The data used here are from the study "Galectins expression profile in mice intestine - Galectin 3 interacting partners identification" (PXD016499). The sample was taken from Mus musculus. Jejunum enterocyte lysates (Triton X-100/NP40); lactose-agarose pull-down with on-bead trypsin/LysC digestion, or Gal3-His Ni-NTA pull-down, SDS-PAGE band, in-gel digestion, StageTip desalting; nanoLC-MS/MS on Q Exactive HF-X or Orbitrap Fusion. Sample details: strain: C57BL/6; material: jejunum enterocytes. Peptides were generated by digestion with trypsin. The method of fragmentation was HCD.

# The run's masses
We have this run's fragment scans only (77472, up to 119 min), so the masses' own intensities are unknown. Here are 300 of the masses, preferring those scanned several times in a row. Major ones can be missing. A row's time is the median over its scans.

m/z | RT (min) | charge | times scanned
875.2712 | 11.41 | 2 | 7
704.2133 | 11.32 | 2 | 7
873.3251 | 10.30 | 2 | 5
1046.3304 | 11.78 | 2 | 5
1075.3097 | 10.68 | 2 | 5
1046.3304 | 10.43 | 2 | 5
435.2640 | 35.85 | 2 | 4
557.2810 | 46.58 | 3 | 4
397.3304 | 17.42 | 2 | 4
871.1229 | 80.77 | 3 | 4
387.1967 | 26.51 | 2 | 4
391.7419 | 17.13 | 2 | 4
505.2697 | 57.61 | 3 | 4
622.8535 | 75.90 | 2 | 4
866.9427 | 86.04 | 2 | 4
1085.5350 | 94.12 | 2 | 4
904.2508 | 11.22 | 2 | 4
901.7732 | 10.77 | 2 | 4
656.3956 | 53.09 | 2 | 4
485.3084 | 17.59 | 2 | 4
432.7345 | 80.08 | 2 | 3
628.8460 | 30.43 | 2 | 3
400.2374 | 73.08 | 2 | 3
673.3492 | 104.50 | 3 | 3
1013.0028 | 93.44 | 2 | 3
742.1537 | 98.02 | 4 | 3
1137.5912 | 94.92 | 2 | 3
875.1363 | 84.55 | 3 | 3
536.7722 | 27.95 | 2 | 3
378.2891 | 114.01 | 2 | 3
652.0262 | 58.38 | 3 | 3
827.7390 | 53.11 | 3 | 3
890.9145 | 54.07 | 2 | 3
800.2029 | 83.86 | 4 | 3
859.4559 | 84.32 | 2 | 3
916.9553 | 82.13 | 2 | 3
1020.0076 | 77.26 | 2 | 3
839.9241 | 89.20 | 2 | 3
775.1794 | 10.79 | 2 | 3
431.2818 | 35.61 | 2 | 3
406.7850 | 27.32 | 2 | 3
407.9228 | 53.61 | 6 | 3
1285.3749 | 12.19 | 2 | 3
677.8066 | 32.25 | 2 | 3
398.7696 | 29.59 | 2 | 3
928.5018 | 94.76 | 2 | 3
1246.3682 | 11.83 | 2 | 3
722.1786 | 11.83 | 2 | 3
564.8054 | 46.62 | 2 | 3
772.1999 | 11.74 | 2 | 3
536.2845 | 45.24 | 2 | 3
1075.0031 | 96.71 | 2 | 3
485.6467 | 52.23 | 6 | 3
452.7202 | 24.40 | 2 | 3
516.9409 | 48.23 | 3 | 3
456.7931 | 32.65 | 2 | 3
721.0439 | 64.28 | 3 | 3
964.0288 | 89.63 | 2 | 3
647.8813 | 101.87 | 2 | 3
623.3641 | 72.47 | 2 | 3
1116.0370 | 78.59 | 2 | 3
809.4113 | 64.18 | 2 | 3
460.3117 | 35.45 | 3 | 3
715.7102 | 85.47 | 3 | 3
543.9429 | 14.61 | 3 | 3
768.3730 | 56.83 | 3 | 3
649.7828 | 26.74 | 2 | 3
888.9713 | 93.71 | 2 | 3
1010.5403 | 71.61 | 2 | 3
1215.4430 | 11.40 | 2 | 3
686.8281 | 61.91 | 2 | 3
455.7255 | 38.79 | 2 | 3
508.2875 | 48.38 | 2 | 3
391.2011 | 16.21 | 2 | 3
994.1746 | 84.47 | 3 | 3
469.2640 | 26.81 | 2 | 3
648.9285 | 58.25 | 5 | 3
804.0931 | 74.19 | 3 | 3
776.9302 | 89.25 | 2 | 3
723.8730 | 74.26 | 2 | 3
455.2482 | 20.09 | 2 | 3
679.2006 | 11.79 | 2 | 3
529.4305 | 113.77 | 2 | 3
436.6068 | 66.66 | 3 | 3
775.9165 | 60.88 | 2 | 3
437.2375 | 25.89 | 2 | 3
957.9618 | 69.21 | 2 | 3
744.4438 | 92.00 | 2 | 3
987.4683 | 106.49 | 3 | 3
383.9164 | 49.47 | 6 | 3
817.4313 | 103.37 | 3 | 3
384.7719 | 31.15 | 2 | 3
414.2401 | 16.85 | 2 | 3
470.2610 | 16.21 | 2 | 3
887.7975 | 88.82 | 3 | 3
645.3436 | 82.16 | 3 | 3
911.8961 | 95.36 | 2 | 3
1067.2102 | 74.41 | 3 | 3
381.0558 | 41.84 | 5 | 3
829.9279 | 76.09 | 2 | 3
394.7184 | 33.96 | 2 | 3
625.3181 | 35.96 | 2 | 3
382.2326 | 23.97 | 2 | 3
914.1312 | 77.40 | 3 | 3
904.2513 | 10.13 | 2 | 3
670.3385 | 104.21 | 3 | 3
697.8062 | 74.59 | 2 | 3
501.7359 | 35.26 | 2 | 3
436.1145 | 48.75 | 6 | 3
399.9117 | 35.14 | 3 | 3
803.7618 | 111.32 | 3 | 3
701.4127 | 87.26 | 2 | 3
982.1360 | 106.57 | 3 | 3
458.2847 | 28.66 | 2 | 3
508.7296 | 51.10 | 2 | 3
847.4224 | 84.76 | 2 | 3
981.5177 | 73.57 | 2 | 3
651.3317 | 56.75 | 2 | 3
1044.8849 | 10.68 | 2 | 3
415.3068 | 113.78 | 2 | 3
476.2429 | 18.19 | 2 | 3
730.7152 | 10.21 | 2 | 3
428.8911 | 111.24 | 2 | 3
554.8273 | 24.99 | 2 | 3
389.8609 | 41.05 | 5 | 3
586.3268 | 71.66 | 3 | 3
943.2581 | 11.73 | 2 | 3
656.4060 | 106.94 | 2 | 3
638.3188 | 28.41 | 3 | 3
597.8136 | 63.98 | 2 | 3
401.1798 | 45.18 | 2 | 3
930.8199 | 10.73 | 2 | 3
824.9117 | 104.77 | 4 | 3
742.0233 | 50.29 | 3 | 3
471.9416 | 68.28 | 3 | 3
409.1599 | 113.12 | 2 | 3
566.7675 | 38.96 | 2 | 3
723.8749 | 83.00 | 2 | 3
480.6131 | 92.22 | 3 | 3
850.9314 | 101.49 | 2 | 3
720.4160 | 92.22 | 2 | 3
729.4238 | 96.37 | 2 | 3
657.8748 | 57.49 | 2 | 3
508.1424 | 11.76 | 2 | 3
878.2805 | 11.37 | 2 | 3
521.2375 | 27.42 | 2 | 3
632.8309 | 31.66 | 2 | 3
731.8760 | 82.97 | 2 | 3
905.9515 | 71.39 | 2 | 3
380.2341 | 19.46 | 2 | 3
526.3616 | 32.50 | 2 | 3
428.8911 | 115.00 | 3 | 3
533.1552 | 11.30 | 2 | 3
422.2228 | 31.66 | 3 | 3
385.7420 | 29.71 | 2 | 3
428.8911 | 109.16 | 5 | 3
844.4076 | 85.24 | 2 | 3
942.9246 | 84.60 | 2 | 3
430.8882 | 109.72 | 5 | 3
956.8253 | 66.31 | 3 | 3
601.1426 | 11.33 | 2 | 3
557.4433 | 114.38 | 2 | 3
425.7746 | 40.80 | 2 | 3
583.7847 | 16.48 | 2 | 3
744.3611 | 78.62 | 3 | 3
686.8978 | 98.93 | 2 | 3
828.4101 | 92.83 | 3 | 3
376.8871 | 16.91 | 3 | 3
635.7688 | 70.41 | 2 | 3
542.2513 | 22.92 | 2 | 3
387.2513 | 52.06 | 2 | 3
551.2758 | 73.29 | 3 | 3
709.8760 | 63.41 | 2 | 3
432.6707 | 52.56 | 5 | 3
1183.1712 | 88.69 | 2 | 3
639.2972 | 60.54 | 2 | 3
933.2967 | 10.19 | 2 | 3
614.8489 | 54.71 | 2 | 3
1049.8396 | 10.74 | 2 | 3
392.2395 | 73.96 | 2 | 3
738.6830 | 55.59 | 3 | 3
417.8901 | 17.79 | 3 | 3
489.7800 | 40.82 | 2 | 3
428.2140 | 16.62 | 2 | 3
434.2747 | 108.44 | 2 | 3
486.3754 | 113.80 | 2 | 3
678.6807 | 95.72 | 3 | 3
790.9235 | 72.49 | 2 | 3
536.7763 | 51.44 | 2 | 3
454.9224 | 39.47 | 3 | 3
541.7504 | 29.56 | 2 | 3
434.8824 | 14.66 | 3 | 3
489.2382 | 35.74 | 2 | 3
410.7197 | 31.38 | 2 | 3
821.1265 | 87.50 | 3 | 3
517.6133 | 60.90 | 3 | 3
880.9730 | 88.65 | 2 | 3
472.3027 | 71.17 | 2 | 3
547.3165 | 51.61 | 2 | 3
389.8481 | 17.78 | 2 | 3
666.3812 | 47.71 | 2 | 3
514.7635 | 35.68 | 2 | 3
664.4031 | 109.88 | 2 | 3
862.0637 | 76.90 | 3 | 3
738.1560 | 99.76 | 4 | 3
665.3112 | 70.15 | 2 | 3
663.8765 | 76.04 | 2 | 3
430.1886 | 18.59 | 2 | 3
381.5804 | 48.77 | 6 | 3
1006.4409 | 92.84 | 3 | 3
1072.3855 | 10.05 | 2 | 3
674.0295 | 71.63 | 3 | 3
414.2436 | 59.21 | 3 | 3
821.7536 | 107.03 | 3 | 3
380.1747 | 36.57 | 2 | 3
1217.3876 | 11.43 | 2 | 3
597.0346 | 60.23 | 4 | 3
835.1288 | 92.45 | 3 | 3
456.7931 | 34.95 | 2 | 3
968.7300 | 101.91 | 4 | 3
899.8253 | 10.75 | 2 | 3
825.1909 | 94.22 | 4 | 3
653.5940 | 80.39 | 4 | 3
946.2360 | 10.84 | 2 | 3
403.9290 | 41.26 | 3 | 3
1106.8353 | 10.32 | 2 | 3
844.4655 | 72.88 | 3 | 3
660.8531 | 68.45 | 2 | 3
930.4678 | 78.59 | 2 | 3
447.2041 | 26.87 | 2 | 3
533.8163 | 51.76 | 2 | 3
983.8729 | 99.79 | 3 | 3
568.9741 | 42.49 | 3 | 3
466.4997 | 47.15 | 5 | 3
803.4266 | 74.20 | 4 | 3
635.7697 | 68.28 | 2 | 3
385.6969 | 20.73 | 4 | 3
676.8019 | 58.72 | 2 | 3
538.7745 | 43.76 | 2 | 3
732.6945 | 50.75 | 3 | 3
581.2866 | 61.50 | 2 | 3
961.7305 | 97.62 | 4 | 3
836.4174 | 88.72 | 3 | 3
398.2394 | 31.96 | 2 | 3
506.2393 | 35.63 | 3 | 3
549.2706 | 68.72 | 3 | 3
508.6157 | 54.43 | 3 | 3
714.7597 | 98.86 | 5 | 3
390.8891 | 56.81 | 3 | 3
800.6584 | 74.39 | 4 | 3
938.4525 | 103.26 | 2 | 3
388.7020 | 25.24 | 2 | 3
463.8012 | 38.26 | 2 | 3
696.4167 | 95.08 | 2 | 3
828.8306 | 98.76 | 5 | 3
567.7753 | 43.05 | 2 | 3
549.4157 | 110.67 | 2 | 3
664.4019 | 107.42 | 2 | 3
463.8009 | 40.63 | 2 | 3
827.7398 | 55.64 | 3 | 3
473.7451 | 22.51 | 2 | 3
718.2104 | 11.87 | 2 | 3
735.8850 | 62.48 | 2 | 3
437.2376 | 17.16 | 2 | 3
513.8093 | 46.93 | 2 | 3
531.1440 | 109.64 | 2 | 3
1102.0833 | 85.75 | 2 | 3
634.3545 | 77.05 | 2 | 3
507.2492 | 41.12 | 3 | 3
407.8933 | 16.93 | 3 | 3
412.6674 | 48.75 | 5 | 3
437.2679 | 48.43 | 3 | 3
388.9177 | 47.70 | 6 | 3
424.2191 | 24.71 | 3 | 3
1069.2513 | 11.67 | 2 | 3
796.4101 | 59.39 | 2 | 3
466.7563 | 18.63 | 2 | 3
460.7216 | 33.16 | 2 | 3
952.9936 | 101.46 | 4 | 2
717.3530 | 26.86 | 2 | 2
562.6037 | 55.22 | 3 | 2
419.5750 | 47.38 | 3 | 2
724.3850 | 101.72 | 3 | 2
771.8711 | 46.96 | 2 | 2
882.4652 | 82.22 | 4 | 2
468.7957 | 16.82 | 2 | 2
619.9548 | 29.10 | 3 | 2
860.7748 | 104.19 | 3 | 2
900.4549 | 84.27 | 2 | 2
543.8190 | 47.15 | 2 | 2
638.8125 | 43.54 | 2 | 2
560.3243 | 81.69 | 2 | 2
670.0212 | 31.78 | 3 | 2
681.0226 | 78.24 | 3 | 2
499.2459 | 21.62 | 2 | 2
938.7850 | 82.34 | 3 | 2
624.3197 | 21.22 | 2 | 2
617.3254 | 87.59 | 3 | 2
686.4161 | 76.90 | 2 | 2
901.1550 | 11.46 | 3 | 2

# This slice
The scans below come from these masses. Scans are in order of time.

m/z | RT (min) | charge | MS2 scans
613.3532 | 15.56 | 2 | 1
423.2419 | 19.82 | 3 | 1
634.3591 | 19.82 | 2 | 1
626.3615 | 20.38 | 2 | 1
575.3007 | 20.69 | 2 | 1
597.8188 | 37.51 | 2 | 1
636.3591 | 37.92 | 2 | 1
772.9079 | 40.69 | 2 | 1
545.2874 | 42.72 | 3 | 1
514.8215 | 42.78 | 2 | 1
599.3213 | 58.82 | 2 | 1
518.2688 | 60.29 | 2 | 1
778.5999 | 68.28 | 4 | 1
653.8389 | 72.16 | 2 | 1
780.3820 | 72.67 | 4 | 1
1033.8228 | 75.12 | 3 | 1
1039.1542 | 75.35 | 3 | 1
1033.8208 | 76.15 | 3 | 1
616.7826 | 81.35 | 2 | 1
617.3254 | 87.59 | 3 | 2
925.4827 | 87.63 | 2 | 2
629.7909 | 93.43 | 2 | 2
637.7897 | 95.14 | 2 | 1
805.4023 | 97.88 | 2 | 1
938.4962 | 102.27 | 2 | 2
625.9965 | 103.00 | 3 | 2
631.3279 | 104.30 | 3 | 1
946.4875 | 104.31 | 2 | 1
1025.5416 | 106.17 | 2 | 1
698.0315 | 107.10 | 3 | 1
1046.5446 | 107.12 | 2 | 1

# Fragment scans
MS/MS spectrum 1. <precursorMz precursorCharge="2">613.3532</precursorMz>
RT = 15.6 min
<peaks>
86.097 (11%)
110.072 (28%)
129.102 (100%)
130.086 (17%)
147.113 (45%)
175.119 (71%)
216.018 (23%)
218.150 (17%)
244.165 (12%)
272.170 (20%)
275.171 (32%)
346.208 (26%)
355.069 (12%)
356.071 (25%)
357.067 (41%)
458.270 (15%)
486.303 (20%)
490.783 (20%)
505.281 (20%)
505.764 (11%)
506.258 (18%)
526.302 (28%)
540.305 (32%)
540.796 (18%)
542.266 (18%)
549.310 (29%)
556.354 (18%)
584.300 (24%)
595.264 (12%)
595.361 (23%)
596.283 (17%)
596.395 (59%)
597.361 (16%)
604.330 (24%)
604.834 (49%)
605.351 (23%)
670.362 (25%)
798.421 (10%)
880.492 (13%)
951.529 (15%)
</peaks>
Ranking: {"RAQGEKPLAGAK": "99%"}
Identified fragments: imm. L/I (86.097) | y1-H2O (129.102) | y1-NH3 (130.086) | y1 (147.113) | y2 (218.150) | y3 (275.171) | y4 (346.208) | y10-H2O++ (490.783) | y11-H2O++ (526.302) | b11++ (540.305) | b5 (542.266) | p-NH3++ (604.834) | b6 (670.362) | b8 (880.492) | b9 (951.529)

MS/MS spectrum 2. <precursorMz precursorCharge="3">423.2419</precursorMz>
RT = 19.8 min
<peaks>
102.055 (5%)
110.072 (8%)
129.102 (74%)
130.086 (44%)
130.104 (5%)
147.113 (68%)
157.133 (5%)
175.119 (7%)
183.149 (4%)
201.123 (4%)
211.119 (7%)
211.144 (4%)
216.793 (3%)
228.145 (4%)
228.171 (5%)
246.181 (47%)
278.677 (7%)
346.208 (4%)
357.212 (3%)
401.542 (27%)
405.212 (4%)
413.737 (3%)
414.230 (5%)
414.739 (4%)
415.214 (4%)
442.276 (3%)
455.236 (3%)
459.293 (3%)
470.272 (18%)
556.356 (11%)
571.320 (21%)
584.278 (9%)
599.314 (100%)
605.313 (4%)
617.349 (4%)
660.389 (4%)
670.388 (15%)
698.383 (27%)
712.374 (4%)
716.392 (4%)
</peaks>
Ranking: no confident match

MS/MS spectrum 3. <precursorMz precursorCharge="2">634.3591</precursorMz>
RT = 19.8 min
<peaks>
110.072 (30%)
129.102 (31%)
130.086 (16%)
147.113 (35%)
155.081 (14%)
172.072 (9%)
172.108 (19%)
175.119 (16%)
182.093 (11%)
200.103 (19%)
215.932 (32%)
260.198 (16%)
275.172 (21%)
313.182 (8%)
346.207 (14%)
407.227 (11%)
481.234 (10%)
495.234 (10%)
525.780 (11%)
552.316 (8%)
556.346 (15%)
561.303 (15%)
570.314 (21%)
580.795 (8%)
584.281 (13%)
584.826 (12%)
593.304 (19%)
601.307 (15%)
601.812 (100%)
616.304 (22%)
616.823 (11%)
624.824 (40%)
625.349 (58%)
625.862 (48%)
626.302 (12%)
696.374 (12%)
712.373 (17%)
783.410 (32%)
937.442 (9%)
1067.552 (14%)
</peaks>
Against scan 1, the neutral mass is about 42.01 Da heavier. Recurring here: scan 1's y1, y3 and y4. Moved by the same mass, divided by the ion's charge: that scan's b5 to 584.281, b6 to 712.373, b11++ to 561.303.
Ranking: {"[Acetyl]-RAQGEKPLAGAK": "75%"}
Identified fragments: y1-H2O (129.102) | y1-NH3 (130.086) | y1 (147.113) | internal AGA (200.103) | y3 (275.172) | y4 (346.207) | b10++ (525.780) | y6 (556.346) | b11++ (561.303) | b5 (584.281) | p-H2O++ (625.349) | b6 (712.373)

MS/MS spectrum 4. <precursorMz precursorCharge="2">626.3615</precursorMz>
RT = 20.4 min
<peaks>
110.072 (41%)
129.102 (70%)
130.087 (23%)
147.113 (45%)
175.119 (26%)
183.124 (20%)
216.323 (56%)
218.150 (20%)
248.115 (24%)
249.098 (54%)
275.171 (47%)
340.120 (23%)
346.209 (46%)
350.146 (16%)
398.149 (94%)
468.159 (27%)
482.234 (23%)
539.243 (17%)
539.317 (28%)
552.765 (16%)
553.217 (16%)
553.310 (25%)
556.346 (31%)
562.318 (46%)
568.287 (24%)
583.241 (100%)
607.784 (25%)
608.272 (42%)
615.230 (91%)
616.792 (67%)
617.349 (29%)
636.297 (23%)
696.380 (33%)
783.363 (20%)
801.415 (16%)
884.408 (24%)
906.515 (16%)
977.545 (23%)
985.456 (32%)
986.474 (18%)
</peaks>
Relative to scan 1, this peptide measures about 26.02 Da heavier. The peaks in common include scan 1's y1, y2, y3 and y4. Moved by the same mass, divided by the ion's charge: that scan's b5 to 568.287, b6 to 696.380, b8 to 906.515, b11++ to 553.310.
Ranking: {"[Delta:H(2)C(2)]-RAQGEKPLAGAK": "75%"}
Identified fragments: y1-H2O (129.102) | y1-NH3 (130.087) | y1 (147.113) | b1 (183.124) | y2 (218.150) | y3 (275.171) | y4 (346.209) | y6-NH3 (539.317) | b11++ (553.310) | y6 (556.346) | b5 (568.287) | b6 (696.380) | b8 (906.515)

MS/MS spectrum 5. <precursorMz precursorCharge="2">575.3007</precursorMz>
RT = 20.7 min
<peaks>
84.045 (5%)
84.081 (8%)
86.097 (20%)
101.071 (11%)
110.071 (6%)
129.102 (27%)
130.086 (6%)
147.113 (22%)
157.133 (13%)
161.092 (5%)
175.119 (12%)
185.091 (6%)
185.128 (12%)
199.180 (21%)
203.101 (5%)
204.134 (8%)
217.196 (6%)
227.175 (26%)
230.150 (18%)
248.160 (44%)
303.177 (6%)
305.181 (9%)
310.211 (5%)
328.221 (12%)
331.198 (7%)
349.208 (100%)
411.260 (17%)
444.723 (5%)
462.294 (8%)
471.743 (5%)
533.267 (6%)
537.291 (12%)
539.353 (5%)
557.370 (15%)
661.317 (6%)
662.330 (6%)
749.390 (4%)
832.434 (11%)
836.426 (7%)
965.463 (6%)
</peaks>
Ranking: {"LAESGSC[Carbamidomethyl]LGKK": "99%"}
Identified fragments: imm. E-H2O (84.045) | imm. K-NH3 (84.081) | imm. L/I (86.097) | y1-H2O (129.102) | y1-NH3 (130.086) | y1 (147.113) | a2 (157.133) | b2 (185.128) | y5++ (303.177) | y7 (749.390) | y8 (836.426) | y9 (965.463)

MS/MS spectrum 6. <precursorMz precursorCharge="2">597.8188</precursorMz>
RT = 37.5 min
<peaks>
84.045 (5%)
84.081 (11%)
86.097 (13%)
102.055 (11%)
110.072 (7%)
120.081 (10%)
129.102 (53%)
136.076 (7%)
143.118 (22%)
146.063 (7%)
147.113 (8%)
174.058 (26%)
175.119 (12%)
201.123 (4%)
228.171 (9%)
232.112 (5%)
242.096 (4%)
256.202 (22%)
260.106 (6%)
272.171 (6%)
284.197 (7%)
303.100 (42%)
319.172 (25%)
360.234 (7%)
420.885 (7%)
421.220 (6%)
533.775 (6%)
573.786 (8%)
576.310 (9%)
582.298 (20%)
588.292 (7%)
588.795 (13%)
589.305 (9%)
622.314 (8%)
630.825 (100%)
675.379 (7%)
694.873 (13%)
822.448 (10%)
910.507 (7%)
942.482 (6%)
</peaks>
Ranking: {"QMIFVTDKGR": "99%"}
Identified fragments: imm. Q-NH3 (84.045) | imm. K-NH3 (84.081) | imm. L/I (86.097) | imm. F (120.081) | y1 (175.119) | a2 (232.112) | b2-H2O (242.096) | b2 (260.106) | y3 (360.234) | y5 (576.310) | p-NH3++ (589.305) | y6 (675.379) | y7 (822.448)

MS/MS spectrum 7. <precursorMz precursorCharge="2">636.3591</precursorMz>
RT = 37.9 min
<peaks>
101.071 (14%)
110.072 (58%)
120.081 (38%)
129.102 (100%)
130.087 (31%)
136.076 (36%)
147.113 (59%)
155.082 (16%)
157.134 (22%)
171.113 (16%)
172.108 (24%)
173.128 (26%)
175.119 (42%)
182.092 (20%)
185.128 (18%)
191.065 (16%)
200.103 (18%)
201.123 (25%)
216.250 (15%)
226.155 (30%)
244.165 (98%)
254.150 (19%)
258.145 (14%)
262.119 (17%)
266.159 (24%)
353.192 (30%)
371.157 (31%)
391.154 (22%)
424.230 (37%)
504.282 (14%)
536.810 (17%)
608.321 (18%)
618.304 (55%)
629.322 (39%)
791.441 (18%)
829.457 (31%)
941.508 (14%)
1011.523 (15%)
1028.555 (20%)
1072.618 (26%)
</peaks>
Ranking: {"QAPAIYLRDPK": "90%"}
Identified fragments: a1 (101.071) | y1-H2O (129.102) | y1-NH3 (130.087) | imm. Y (136.076) | y1 (147.113) | a2 (172.108) | b2-H2O (182.092) | b2 (200.103) | y2-H2O (226.155) | y2 (244.165) | y9++ (536.810) | y6 (791.441) | b9-NH3 (1011.523) | b9 (1028.555) | y9 (1072.618)

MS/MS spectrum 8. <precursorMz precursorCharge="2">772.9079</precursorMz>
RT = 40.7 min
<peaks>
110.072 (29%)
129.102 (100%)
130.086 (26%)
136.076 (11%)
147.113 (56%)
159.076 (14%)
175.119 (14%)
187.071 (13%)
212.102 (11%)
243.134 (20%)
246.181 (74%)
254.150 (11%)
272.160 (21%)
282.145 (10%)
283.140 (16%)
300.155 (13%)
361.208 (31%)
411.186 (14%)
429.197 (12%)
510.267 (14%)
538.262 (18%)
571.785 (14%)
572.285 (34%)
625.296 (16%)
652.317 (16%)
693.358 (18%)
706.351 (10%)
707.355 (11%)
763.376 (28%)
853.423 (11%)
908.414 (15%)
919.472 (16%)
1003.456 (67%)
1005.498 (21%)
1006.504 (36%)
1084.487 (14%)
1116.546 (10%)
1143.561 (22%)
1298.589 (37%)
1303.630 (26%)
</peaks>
Ranking: {"IKPNAITYGYYNK": "90%"}
Identified fragments: y1-H2O (129.102) | y1-NH3 (130.086) | imm. Y (136.076) | y1 (147.113) | y9-NH3++ (538.262) | y11++ (652.317) | y12-H2O++ (707.355) | y7 (908.414) | y11 (1303.630)
Likely also present: SALEHSVQC[Carbamidomethyl]AVDVK [z=2] - b2 (159.076) | y2 (246.181) | b3 (272.160) | y3 (361.208) | b6 (625.296) | y9 (1005.498)

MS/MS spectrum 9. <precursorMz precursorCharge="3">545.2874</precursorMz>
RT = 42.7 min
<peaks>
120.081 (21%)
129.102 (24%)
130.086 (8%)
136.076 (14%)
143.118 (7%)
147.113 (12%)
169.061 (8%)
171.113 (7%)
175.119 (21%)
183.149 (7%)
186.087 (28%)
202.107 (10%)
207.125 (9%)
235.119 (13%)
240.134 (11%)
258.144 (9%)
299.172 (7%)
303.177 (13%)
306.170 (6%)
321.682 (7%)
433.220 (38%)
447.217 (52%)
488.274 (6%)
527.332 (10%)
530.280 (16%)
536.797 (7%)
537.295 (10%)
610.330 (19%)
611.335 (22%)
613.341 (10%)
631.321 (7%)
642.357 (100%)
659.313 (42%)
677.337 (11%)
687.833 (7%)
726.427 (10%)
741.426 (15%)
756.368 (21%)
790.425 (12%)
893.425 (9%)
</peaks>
Ranking: {"RFPEEPHVPLEQR": "99%"}
Identified fragments: imm. F (120.081) | y1 (175.119) | internal PH-CO (207.125) | internal PH (235.119) | y2 (303.177) | y5++ (321.682) | b7++ (447.217) | y8++ (488.274) | a5 (631.321) | y5 (642.357) | b5 (659.313) | y6 (741.426) | b6 (756.368) | b7 (893.425)

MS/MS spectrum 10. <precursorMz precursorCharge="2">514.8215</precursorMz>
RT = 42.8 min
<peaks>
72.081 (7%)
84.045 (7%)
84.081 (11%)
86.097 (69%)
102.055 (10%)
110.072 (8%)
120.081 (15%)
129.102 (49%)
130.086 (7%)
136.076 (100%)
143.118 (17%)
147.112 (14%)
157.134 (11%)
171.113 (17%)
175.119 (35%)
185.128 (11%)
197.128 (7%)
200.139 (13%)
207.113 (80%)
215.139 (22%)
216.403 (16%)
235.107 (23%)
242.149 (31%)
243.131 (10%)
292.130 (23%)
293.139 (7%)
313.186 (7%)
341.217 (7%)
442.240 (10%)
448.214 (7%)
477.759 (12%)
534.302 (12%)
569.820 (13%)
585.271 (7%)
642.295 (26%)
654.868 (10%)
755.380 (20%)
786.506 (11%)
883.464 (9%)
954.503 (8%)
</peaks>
Ranking: {"IEGLEVLKK": "90%"}
Identified fragments: imm. V (72.081) | imm. E-H2O (84.045) | imm. K-NH3 (84.081) | imm. L/I (86.097) | imm. E (102.055) | y1-H2O (129.102) | y1-NH3 (130.086) | y1 (147.112) | a2 (215.139) | b2 (243.131) | y7 (786.506)

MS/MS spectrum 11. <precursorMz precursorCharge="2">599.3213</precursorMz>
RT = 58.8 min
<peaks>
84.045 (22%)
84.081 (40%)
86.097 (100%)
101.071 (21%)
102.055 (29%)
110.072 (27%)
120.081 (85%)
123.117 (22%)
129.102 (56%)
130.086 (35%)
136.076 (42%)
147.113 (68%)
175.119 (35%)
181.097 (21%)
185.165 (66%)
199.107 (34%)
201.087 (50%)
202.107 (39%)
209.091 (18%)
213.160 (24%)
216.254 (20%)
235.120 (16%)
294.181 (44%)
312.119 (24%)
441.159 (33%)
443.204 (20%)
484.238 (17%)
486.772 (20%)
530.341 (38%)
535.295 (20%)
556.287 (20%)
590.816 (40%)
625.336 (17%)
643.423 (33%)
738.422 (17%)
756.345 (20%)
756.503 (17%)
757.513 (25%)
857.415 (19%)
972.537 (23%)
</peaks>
Ranking: unidentified

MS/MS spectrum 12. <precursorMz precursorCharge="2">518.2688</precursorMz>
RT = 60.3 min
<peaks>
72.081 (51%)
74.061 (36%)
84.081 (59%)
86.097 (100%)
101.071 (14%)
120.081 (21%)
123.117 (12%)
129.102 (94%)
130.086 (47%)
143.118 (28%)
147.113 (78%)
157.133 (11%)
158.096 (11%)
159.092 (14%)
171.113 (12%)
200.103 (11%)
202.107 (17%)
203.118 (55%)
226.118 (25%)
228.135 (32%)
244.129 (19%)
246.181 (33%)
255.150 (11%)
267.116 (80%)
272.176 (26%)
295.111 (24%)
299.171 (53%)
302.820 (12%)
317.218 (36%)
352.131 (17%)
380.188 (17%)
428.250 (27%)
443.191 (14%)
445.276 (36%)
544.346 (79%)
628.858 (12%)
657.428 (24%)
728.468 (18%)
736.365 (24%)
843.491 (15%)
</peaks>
Ranking: no confident match
Several fragments fit a peptide of similar m/z: M[Oxidation]FGIDKDAIVQAVK [z=3] - y1 (147.113) | y2 (246.181) | b2 (295.111) | y3 (317.218) | b3 (352.131) | y4 (445.276) | y5 (544.346) | y6 (657.428) | y7 (728.468) | y8 (843.491)

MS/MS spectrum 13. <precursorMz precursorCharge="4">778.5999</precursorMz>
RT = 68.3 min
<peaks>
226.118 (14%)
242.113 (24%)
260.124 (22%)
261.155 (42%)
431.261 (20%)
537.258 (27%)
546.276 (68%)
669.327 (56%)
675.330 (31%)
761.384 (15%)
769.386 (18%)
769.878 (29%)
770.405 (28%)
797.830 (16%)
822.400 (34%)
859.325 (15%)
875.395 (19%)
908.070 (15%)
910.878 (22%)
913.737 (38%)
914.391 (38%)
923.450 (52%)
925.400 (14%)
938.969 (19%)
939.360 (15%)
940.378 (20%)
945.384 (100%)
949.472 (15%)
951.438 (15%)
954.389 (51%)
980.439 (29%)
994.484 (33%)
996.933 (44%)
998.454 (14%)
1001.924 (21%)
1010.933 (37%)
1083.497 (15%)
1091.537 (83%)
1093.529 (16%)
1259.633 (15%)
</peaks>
Ranking: {"TASIDSNQEPYAHAAPESIPATFEDAVNK with a calcium ion in place of two protons (+37.947 Da); the site is not settled": "90%"}
Identified fragments: b3-H2O (242.113) | b3 (260.124) | y2 (261.155) | y4 (431.261) | y10++ (546.276) | y6 (675.330) | y7 (822.400) | y24+++ (875.395) | b17++ (910.878) | y25+++ (913.737) | y8 (923.450) | b18-H2O++ (945.384) | y26+++ (951.438) | b18++ (954.389) | y27+++ (980.439) | y9 (994.484) | b19-H2O++ (1001.924) | b19++ (1010.933) | y20++ (1083.497) | y10 (1091.537)

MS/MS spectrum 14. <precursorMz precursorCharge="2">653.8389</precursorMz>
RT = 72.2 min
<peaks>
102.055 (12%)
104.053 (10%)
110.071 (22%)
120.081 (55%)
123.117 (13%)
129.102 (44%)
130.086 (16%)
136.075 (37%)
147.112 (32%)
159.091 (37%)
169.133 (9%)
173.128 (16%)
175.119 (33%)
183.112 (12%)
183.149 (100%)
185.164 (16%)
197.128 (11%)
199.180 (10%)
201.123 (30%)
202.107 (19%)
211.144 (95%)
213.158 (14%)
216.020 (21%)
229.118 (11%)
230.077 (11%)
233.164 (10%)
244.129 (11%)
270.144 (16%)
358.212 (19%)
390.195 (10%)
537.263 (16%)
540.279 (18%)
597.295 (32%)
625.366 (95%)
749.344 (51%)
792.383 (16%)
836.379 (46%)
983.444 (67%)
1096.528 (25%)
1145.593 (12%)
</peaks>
Ranking: {"IPLFSPDFNEK": "99%"}
Identified fragments: imm. E (102.055) | imm. F (120.081) | y1-H2O (129.102) | y1-NH3 (130.086) | y1 (147.112) | a2 (183.149) | b2 (211.144) | internal PLF (358.212) | y3 (390.195) | y4 (537.263) | y10++ (597.295) | y6 (749.344) | y7 (836.379) | y8 (983.444) | y9 (1096.528)

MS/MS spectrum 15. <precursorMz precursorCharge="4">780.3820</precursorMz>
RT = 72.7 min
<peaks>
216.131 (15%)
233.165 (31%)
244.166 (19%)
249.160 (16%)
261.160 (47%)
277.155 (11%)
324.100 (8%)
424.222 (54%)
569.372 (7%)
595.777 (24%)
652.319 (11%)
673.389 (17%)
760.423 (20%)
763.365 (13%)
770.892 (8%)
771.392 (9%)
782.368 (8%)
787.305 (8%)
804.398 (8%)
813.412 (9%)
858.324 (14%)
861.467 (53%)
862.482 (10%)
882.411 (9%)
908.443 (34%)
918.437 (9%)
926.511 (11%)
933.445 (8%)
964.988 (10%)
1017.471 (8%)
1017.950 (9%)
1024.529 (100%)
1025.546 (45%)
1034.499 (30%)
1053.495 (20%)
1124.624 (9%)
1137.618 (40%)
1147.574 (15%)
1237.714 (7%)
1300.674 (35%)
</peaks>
Ranking: {"KM[Oxidation]DEYVASLHLPTFDAHLTELTDEQAK": "90%"}
Identified fragments: b10++ (595.777) | b11++ (652.319) | y7 (804.398) | b15++ (882.411) | y16++ (908.443) | y8 (933.445) | y17++ (964.988) | y9-NH3 (1017.471) | y9 (1034.499) | b9 (1053.495) | y10 (1147.574)

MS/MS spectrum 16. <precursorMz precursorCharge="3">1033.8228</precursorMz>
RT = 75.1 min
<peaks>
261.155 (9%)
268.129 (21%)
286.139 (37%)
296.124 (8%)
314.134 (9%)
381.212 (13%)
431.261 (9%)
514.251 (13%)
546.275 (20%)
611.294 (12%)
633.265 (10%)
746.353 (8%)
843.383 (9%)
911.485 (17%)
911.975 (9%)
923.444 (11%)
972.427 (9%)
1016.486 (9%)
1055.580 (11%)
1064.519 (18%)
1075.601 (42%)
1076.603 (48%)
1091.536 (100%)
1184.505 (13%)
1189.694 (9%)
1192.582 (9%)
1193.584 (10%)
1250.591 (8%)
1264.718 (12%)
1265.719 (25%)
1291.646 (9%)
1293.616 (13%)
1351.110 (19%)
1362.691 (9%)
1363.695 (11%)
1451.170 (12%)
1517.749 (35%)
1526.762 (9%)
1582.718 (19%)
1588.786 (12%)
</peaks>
Ranking: {"[Delta:H(2)C(2)]-TASIDSNQEPYAHAAPESIPATFEDAVNK": "40%"}
Identified fragments: y2 (261.155) | b3-H2O (268.129) | b3 (286.139) | internal PES-H2O (296.124) | internal PES (314.134) | b4-H2O (381.212) | y4 (431.261) | b5 (514.251) | y10++ (546.275) | internal PYAHAA (611.294) | b8 (843.383) | y8 (923.444) | b9 (972.427) | y20++ (1064.519) | y10 (1091.536) | y12 (1291.646) | y24++ (1293.616) | y25++ (1351.110) | y27++ (1451.170) | y14 (1517.749) | b15 (1582.718) | y15 (1588.786)

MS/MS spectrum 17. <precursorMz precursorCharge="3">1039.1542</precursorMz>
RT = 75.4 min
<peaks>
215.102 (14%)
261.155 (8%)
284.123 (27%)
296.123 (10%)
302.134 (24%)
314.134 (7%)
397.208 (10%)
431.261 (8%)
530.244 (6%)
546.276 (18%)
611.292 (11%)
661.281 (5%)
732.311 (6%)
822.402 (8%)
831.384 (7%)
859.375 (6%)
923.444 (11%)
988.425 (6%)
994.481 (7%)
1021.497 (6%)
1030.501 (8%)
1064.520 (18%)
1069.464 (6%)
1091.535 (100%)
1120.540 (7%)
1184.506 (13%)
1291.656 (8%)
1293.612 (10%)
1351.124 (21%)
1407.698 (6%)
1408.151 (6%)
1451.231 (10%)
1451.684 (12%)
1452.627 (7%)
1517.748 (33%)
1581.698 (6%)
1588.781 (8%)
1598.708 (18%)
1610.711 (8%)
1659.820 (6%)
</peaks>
Against scan 13, this peptide measures about 4.07 Da heavier. Shared peaks include that scan's y2, y4, y7, y8, y9, y10 and y10++.
Ranking: {"[Acetyl]-TASIDSNQEPYAHAAPESIPATFEDAVNK": "85%"}
Identified fragments: b2 (215.102) | y2 (261.155) | b3-H2O (284.123) | internal PES-H2O (296.123) | b3 (302.134) | internal PES (314.134) | b4-H2O (397.208) | y4 (431.261) | b5 (530.244) | y10++ (546.276) | internal PYAHAA (611.292) | internal PATFED (661.281) | y7 (822.402) | a8 (831.384) | b8 (859.375) | y8 (923.444) | b9 (988.425) | y9 (994.481) | y20++ (1064.520) | y10 (1091.535) | y12 (1291.656) | y24++ (1293.612) | y25++ (1351.124) | y14 (1517.748) | y15 (1588.781) | b15 (1598.708) | y16 (1659.820)

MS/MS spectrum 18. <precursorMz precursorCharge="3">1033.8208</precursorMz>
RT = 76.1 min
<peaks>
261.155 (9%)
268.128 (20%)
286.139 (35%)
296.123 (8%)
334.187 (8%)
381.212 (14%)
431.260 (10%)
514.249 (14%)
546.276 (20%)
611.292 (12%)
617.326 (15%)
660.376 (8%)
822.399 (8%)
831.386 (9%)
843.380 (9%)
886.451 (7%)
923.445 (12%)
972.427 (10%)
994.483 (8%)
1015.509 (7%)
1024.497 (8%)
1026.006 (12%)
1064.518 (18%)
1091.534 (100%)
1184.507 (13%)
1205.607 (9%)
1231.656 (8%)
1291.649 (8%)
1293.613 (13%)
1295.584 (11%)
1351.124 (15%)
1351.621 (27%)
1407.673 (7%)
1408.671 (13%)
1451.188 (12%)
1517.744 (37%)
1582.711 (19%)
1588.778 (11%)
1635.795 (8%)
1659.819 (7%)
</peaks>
Against scan 13, the neutral mass is about 11.93 Da lighter. The peaks in common include scan 13's y2, y4, y7, y8, y9, y10 and y10++.
Ranking: {"[Delta:H(2)C(2)]-TASIDSNQEPYAHAAPESIPATFEDAVNK": "85%"}
Identified fragments: y2 (261.155) | b3-H2O (268.128) | b3 (286.139) | b4-H2O (381.212) | y4 (431.260) | b5 (514.249) | y10++ (546.276) | internal PYAHAA (611.292) | y7 (822.399) | b16-H2O++ (831.386) | b8 (843.380) | y8 (923.445) | b9 (972.427) | y9 (994.483) | y20++ (1064.518) | y10 (1091.534) | y12 (1291.649) | y24++ (1293.613) | y25++ (1351.124) | y25++ iso1 (1351.621) | y26++ (1407.673) | y27++ (1451.188) | y14 (1517.744) | b15 (1582.711) | y15 (1588.778) | y16 (1659.819)

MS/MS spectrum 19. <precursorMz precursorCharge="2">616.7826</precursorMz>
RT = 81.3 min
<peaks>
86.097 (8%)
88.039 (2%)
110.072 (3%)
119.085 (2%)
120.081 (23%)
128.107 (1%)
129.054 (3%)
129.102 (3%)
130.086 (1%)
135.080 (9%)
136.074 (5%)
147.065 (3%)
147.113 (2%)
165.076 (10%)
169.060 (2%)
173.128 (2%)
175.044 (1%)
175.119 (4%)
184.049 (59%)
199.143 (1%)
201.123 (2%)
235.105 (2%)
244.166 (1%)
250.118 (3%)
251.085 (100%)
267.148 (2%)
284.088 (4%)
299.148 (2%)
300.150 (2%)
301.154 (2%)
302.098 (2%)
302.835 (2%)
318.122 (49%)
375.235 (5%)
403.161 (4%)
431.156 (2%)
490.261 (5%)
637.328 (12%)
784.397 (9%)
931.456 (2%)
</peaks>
Ranking: {"EGDFFFDSLR": "99%"}
Identified fragments: imm. L/I (86.097) | imm. D (88.039) | imm. F (120.081) | b2-H2O (169.060) | y1 (175.119) | b3-H2O (284.088) | b3 (302.098) | y3 (375.235) | b4-H2O (431.156) | y4 (490.261) | y5 (637.328) | y6 (784.397)

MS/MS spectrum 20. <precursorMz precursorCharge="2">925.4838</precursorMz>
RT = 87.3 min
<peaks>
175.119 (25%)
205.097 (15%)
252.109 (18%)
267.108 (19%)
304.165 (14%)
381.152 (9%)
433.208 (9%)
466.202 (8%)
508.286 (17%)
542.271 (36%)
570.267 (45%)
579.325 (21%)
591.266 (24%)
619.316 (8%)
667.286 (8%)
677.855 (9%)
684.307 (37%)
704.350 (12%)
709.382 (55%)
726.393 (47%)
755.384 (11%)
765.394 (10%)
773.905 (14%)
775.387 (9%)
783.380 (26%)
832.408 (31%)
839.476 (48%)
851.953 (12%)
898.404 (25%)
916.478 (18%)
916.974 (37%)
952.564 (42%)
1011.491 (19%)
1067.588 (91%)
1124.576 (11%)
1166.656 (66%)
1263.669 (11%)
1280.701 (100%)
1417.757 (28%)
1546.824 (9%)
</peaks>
Ranking: {"FGVEHNVDIIFASFVR": "99%"}
Identified fragments: y1 (175.119) | b2 (205.097) | internal HN (252.109) | internal EH (267.108) | b3 (304.165) | internal EHN (381.152) | b4 (433.208) | internal HNVD (466.202) | y4 (508.286) | a5 (542.271) | b5 (570.267) | y5 (579.325) | b6-NH3 (667.286) | b6 (684.307) | y12++ (709.382) | y6 (726.393) | a7 (755.384) | y13-NH3++ (765.394) | y13++ (773.905) | b7 (783.380) | y7 (839.476) | y15++ (851.953) | b8 (898.404) | p-H2O++ (916.478) | p-NH3++ (916.974) | y8 (952.564) | b9 (1011.491) | y9 (1067.588) | b10 (1124.576) | y10 (1166.656) | y11-NH3 (1263.669) | y11 (1280.701) | y12 (1417.757)
Likely also present: IVGC[Carbamidomethyl]THITAQTAVLMETLGALGAQC[Carbamidomethyl]R [z=3] - y5 (591.266) | y6 (704.350) | y7 (775.387) | y8 (832.408)

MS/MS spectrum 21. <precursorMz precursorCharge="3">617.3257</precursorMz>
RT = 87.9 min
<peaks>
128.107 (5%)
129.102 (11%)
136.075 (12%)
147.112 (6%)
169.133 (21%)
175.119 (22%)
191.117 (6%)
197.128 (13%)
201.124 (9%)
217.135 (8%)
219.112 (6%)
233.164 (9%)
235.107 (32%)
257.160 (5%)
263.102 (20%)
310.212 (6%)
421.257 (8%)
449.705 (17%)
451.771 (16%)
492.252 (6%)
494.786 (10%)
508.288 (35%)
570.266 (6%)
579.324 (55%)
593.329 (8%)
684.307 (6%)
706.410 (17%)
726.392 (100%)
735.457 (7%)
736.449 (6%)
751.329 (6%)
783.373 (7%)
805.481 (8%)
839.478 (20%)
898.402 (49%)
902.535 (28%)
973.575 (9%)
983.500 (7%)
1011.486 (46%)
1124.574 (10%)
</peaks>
Same neutral mass as scan 20, in a different charge state. Recurring here: scan 20's b8, b9, b10, y1, y4, y5, y6 and y7.
Ranking: {"FGVEHNVDIIFASFVR": "99%"}
Identified fragments: y1 (175.119) | internal FA-CO (191.117) | internal FA (219.112) | internal SF (235.107) | y2-NH3 (257.160) | y3 (421.257) | b8++ (449.705) | y4 (508.288) | b5 (570.266) | y5 (579.324) | b6 (684.307) | y6 (726.392) | b7 (783.373) | y7 (839.478) | b8 (898.402) | b9 (1011.486) | b10 (1124.574)

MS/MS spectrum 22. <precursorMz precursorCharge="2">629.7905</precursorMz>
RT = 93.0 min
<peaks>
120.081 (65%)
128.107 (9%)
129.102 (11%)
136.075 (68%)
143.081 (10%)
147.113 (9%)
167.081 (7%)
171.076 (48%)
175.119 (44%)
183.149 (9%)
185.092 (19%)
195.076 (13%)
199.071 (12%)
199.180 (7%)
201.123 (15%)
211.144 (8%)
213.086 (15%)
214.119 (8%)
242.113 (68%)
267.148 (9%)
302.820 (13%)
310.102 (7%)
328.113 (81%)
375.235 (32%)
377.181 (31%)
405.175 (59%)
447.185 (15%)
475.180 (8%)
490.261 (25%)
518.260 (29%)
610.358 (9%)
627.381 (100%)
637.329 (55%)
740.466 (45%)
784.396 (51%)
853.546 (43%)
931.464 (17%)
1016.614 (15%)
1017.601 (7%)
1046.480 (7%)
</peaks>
Compared with scan 19, the neutral mass is about 26.02 Da heavier. Recurring here: scan 19's y1, y3, y4, y5 and y6. Shifted by that mass: scan 19's b3 to 328.113.
Ranking: {"[Delta:H(2)C(2)]-EGDFFFDSLR": "80%"}
Identified fragments: imm. F (120.081) | y1 (175.119) | a2 (185.092) | b2-H2O (195.076) | b2 (213.086) | b3-H2O (310.102) | b3 (328.113) | y3 (375.235) | a4 (447.185) | b4 (475.180) | y4 (490.261) | y5 (637.329) | y6 (784.396) | y7 (931.464)

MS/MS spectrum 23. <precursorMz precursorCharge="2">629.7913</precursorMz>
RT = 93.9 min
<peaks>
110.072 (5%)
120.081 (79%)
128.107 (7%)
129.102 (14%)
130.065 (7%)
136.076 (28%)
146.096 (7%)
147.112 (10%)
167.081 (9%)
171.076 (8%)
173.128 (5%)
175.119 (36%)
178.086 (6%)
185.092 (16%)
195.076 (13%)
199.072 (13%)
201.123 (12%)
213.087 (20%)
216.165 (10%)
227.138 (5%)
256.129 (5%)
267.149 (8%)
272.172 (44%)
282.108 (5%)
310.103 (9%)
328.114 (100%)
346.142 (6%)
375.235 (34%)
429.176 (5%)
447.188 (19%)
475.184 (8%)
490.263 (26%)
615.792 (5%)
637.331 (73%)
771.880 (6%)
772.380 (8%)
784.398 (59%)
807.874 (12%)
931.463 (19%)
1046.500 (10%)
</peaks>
Against scan 19, this peptide measures about 26.02 Da heavier. The peaks in common include that scan's y1, y3, y4, y5 and y6. Shifted by that mass: scan 19's b3 to 328.114.
Ranking: {"[Delta:H(2)C(2)]-EGDFFFDSLR": "85%"}
Identified fragments: imm. F (120.081) | internal SL-CO (173.128) | y1 (175.119) | a2 (185.092) | b2-H2O (195.076) | internal SL (201.123) | b2 (213.087) | b3-H2O (310.103) | b3 (328.114) | y3 (375.235) | a4 (447.188) | b4 (475.184) | y4 (490.263) | y5 (637.331) | y6 (784.398) | y7 (931.463) | y8 (1046.500)

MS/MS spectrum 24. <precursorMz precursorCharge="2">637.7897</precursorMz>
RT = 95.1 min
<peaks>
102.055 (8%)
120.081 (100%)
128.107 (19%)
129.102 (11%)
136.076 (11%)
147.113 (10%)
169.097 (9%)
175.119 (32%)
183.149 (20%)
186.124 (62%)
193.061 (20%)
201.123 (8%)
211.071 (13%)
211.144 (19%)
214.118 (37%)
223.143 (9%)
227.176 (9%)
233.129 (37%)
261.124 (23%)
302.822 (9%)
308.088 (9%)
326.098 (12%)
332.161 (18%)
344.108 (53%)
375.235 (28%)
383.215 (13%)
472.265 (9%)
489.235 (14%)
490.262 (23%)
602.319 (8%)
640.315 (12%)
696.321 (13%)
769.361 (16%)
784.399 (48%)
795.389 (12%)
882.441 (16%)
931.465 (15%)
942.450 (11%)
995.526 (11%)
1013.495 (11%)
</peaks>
Compared with scan 19, the neutral mass is about 42.01 Da heavier. Shared peaks include that scan's y1, y3, y4 and y6. Moved by the same mass: scan 19's b3 to 344.108.
Ranking: {"[Acetyl]-EGDFFFDSLR": "75%"}
Identified fragments: imm. E (102.055) | imm. F (120.081) | y1 (175.119) | b2-H2O (211.071) | b3-H2O (326.098) | b3 (344.108) | y3 (375.235) | y4 (490.262) | y6 (784.399) | y7 (931.465)

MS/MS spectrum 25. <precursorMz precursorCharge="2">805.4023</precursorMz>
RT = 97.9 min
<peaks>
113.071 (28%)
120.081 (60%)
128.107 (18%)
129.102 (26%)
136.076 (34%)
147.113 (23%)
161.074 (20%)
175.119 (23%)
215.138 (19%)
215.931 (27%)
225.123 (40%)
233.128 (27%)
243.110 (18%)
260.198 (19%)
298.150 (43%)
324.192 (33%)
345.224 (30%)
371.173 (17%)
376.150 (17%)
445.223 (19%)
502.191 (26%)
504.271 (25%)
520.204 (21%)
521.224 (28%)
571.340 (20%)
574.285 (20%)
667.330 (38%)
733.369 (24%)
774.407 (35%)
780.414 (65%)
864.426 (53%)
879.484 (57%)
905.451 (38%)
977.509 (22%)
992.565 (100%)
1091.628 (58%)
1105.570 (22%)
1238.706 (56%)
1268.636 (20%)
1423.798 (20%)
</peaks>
Ranking: {"[Acetyl]-AFDSGIIPMEFVNK": "40%"}
Identified fragments: imm. F (120.081) | y1-H2O (129.102) | y1 (147.113) | a2 (233.128) | b2-H2O (243.110) | b3 (376.150) | b5-H2O (502.191) | b5 (520.204) | y7 (864.426) | y8 (977.509)

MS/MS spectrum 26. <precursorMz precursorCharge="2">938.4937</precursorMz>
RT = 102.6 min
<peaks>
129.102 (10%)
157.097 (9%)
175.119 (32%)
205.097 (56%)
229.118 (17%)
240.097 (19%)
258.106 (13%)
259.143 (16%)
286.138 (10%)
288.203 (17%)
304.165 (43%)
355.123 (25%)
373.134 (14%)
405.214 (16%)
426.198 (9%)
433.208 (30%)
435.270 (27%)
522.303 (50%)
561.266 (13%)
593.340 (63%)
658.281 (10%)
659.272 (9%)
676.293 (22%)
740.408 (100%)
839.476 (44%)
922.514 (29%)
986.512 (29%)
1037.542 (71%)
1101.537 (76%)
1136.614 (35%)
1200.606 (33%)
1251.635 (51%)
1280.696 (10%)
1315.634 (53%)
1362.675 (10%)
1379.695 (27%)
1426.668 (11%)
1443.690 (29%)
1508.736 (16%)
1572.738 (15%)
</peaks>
Ranking: unidentified

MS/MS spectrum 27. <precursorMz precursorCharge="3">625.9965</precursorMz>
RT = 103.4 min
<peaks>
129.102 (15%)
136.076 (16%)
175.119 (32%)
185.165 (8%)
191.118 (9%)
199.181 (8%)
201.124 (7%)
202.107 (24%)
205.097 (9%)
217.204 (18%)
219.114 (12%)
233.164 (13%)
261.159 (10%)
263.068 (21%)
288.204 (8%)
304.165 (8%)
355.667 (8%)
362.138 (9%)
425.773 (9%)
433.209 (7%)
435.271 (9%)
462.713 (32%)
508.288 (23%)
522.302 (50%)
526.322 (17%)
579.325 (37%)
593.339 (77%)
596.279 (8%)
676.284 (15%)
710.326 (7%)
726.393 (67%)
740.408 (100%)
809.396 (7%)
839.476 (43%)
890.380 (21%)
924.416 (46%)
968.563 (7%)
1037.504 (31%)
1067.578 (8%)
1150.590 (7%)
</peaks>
Ranking: no peptide assigned

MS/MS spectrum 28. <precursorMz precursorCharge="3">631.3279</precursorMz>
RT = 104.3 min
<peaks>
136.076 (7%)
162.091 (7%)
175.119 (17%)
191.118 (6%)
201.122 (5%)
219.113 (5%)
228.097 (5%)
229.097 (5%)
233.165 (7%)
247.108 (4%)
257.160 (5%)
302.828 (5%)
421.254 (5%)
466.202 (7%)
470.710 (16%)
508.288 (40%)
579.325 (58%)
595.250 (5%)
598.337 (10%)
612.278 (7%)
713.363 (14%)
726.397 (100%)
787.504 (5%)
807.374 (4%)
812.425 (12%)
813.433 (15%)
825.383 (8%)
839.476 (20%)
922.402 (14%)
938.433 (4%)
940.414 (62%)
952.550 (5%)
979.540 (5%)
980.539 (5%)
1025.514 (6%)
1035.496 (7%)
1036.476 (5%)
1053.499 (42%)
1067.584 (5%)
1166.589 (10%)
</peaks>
Relative to scan 21, the neutral mass is about 42.01 Da heavier. Shared peaks include scan 21's y1, y3, y4, y5, y6 and y7. Moved by the same mass, divided by the ion's charge: that scan's b5 to 612.278, b7 to 825.383, b8 to 940.414, b8++ to 470.710, b9 to 1053.499.
Ranking: {"[Acetyl]-FGVEHNVDIIFASFVR": "80%"}
Identified fragments: a1 (162.091) | y1 (175.119) | a2 (219.113) | b2-H2O (229.097) | b2 (247.108) | y2-NH3 (257.160) | y3 (421.254) | internal HNVD (466.202) | b8++ (470.710) | y4 (508.288) | y5 (579.325) | b5 (612.278) | y6 (726.397) | b7-H2O (807.374) | b7 (825.383) | y7 (839.476) | b8-H2O (922.402) | b8 (940.414) | y8 (952.550) | b9-H2O (1035.496) | b9-NH3 (1036.476) | b9 (1053.499) | y9 (1067.584) | b10 (1166.589)

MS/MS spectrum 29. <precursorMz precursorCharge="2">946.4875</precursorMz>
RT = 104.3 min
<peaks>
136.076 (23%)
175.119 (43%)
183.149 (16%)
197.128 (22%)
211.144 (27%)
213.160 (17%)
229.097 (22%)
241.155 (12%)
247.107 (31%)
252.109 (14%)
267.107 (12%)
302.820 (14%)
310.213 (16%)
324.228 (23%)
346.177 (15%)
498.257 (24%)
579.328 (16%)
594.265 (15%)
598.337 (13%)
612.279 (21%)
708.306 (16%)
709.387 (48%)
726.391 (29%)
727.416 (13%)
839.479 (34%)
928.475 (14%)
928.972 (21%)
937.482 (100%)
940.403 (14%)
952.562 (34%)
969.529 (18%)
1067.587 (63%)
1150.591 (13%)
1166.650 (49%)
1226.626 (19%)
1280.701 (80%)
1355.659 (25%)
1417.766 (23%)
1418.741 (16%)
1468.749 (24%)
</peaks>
Against scan 21, this peptide measures about 42.01 Da heavier. The peaks in common include that scan's y1, y5, y6 and y7. Moved by the same mass: scan 21's b5 to 612.279, b8 to 940.403.
Ranking: {"[Acetyl]-FGVEHNVDIIFASFVR": "90%"}
Identified fragments: y1 (175.119) | b2-H2O (229.097) | b2 (247.107) | internal HN (252.109) | internal EH (267.107) | b3 (346.177) | y5 (579.328) | b5-H2O (594.265) | b5 (612.279) | b6-H2O (708.306) | y12++ (709.387) | y6 (726.391) | y7 (839.479) | p-H2O++ (937.482) | b8 (940.403) | y8 (952.562) | y9 (1067.587) | y10 (1166.650) | y11 (1280.701) | y12 (1417.766)

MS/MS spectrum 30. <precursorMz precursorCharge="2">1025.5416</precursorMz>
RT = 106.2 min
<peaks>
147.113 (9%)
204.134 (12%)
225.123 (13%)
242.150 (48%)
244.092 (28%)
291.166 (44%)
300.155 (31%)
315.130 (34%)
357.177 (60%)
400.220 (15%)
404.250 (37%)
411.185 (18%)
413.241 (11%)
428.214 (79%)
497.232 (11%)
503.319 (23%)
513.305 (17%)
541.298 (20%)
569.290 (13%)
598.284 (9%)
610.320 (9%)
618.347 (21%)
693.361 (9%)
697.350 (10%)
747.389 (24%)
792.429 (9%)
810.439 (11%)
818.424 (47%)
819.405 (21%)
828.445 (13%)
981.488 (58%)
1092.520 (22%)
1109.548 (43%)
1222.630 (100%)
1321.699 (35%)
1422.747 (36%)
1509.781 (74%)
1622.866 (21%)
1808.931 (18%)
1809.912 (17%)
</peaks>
Ranking: {"IQDALSTVLQYAEDVLSGK": "99%"}
Identified fragments: y1 (147.113) | y2 (204.134) | b2-NH3 (225.123) | b2 (242.150) | internal QD (244.092) | y3 (291.166) | internal DAL (300.155) | internal QDA (315.130) | b3 (357.177) | a4 (400.220) | y4 (404.250) | b4-NH3 (411.185) | b4 (428.214) | y5 (503.319) | a5 (513.305) | b5 (541.298) | b6-H2O (610.320) | y6 (618.347) | y7 (747.389) | b8-H2O (810.439) | y8 (818.424) | b8 (828.445) | y9 (981.488) | y10-NH3 (1092.520) | y10 (1109.548) | y11 (1222.630) | y12 (1321.699) | y13 (1422.747) | y14 (1509.781) | y15 (1622.866) | y17 (1808.931)

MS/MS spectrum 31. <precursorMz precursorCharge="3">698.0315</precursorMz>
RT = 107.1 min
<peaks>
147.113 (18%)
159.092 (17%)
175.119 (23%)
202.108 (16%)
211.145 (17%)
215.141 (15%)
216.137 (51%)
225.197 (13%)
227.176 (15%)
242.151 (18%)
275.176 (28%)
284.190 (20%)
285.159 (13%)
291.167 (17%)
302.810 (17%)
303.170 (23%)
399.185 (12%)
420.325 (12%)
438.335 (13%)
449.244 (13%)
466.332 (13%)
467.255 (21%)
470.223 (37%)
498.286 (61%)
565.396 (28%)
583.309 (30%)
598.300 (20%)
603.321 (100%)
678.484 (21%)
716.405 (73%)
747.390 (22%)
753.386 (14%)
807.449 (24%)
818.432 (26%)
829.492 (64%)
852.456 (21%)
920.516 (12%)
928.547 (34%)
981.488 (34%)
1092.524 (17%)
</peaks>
Ranking: {"[Acetyl]-IQDALSTVLQYAEDVLSGK": "35%"}
Identified fragments: y1 (147.113) | y3 (291.167) | b3 (399.185) | b4 (470.223) | b5 (583.309) | y7 (747.390) | b7-H2O (753.386) | y8 (818.432) | b8-H2O (852.456) | y9 (981.488) | y10-NH3 (1092.524)

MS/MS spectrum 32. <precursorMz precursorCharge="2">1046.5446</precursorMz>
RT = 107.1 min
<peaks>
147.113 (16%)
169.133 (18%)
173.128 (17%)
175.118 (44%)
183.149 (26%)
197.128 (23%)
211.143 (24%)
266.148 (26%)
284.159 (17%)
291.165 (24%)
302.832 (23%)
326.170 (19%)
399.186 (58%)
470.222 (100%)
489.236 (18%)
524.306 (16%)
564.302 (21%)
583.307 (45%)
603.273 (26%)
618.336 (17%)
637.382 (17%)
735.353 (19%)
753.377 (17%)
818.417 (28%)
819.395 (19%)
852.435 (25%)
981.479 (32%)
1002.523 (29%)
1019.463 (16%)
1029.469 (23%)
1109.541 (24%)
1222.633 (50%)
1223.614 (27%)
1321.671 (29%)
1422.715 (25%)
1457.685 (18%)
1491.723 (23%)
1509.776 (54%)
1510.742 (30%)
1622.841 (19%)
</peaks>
Compared with scan 30, this peptide measures about 42.01 Da heavier. Shared peaks include that scan's y3, y6, y8, y9, y10, y11, y14 and y15. Shifted by that mass: scan 30's b2 to 284.159, b3 to 399.186, b4 to 470.222, b5 to 583.307.
Ranking: {"[Acetyl]-IQDALSTVLQYAEDVLSGK": "90%"}
Identified fragments: y1 (147.113) | b2-H2O (266.148) | b2 (284.159) | y3 (291.165) | b3 (399.186) | b4 (470.222) | b5 (583.307) | y6 (618.336) | b7-H2O (753.377) | y8 (818.417) | b8-H2O (852.435) | y9 (981.479) | y10 (1109.541) | y11 (1222.633) | y14 (1509.776) | y15 (1622.841)

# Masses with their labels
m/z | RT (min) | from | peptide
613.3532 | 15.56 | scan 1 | RAQGEKPLAGAK
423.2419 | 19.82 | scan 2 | no label
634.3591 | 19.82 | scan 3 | [Acetyl]-RAQGEKPLAGAK (uncertain)
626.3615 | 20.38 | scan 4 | [Delta:H(2)C(2)]-RAQGEKPLAGAK (uncertain)
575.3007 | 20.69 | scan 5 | LAESGSC[Carbamidomethyl]LGKK
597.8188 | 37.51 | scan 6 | QMIFVTDKGR
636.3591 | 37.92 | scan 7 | QAPAIYLRDPK
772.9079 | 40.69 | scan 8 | IKPNAITYGYYNK
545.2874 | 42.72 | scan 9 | RFPEEPHVPLEQR
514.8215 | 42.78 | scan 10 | IEGLEVLKK
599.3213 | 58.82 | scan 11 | no label
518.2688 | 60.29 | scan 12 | no label
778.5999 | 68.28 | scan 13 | TASIDSNQEPYAHAAPESIPATFEDAVNK with a calcium ion in place of two protons (+37.947 Da); the site is not settled
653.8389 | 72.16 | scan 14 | IPLFSPDFNEK
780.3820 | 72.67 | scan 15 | KM[Oxidation]DEYVASLHLPTFDAHLTELTDEQAK
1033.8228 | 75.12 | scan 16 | [Delta:H(2)C(2)]-TASIDSNQEPYAHAAPESIPATFEDAVNK (only a guess)
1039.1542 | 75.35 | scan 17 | [Acetyl]-TASIDSNQEPYAHAAPESIPATFEDAVNK
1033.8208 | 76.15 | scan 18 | [Delta:H(2)C(2)]-TASIDSNQEPYAHAAPESIPATFEDAVNK
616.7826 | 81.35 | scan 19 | EGDFFFDSLR
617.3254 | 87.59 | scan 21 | FGVEHNVDIIFASFVR
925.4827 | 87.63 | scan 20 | FGVEHNVDIIFASFVR
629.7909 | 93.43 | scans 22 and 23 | [Delta:H(2)C(2)]-EGDFFFDSLR
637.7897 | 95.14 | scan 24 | [Acetyl]-EGDFFFDSLR (uncertain)
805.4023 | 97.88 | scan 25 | [Acetyl]-AFDSGIIPMEFVNK (only a guess)
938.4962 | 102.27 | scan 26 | no label
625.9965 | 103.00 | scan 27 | no label
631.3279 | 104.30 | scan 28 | [Acetyl]-FGVEHNVDIIFASFVR (uncertain)
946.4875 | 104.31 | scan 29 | [Acetyl]-FGVEHNVDIIFASFVR
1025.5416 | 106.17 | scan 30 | IQDALSTVLQYAEDVLSGK
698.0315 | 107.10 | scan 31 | [Acetyl]-IQDALSTVLQYAEDVLSGK (only a guess)
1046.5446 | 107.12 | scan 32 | [Acetyl]-IQDALSTVLQYAEDVLSGK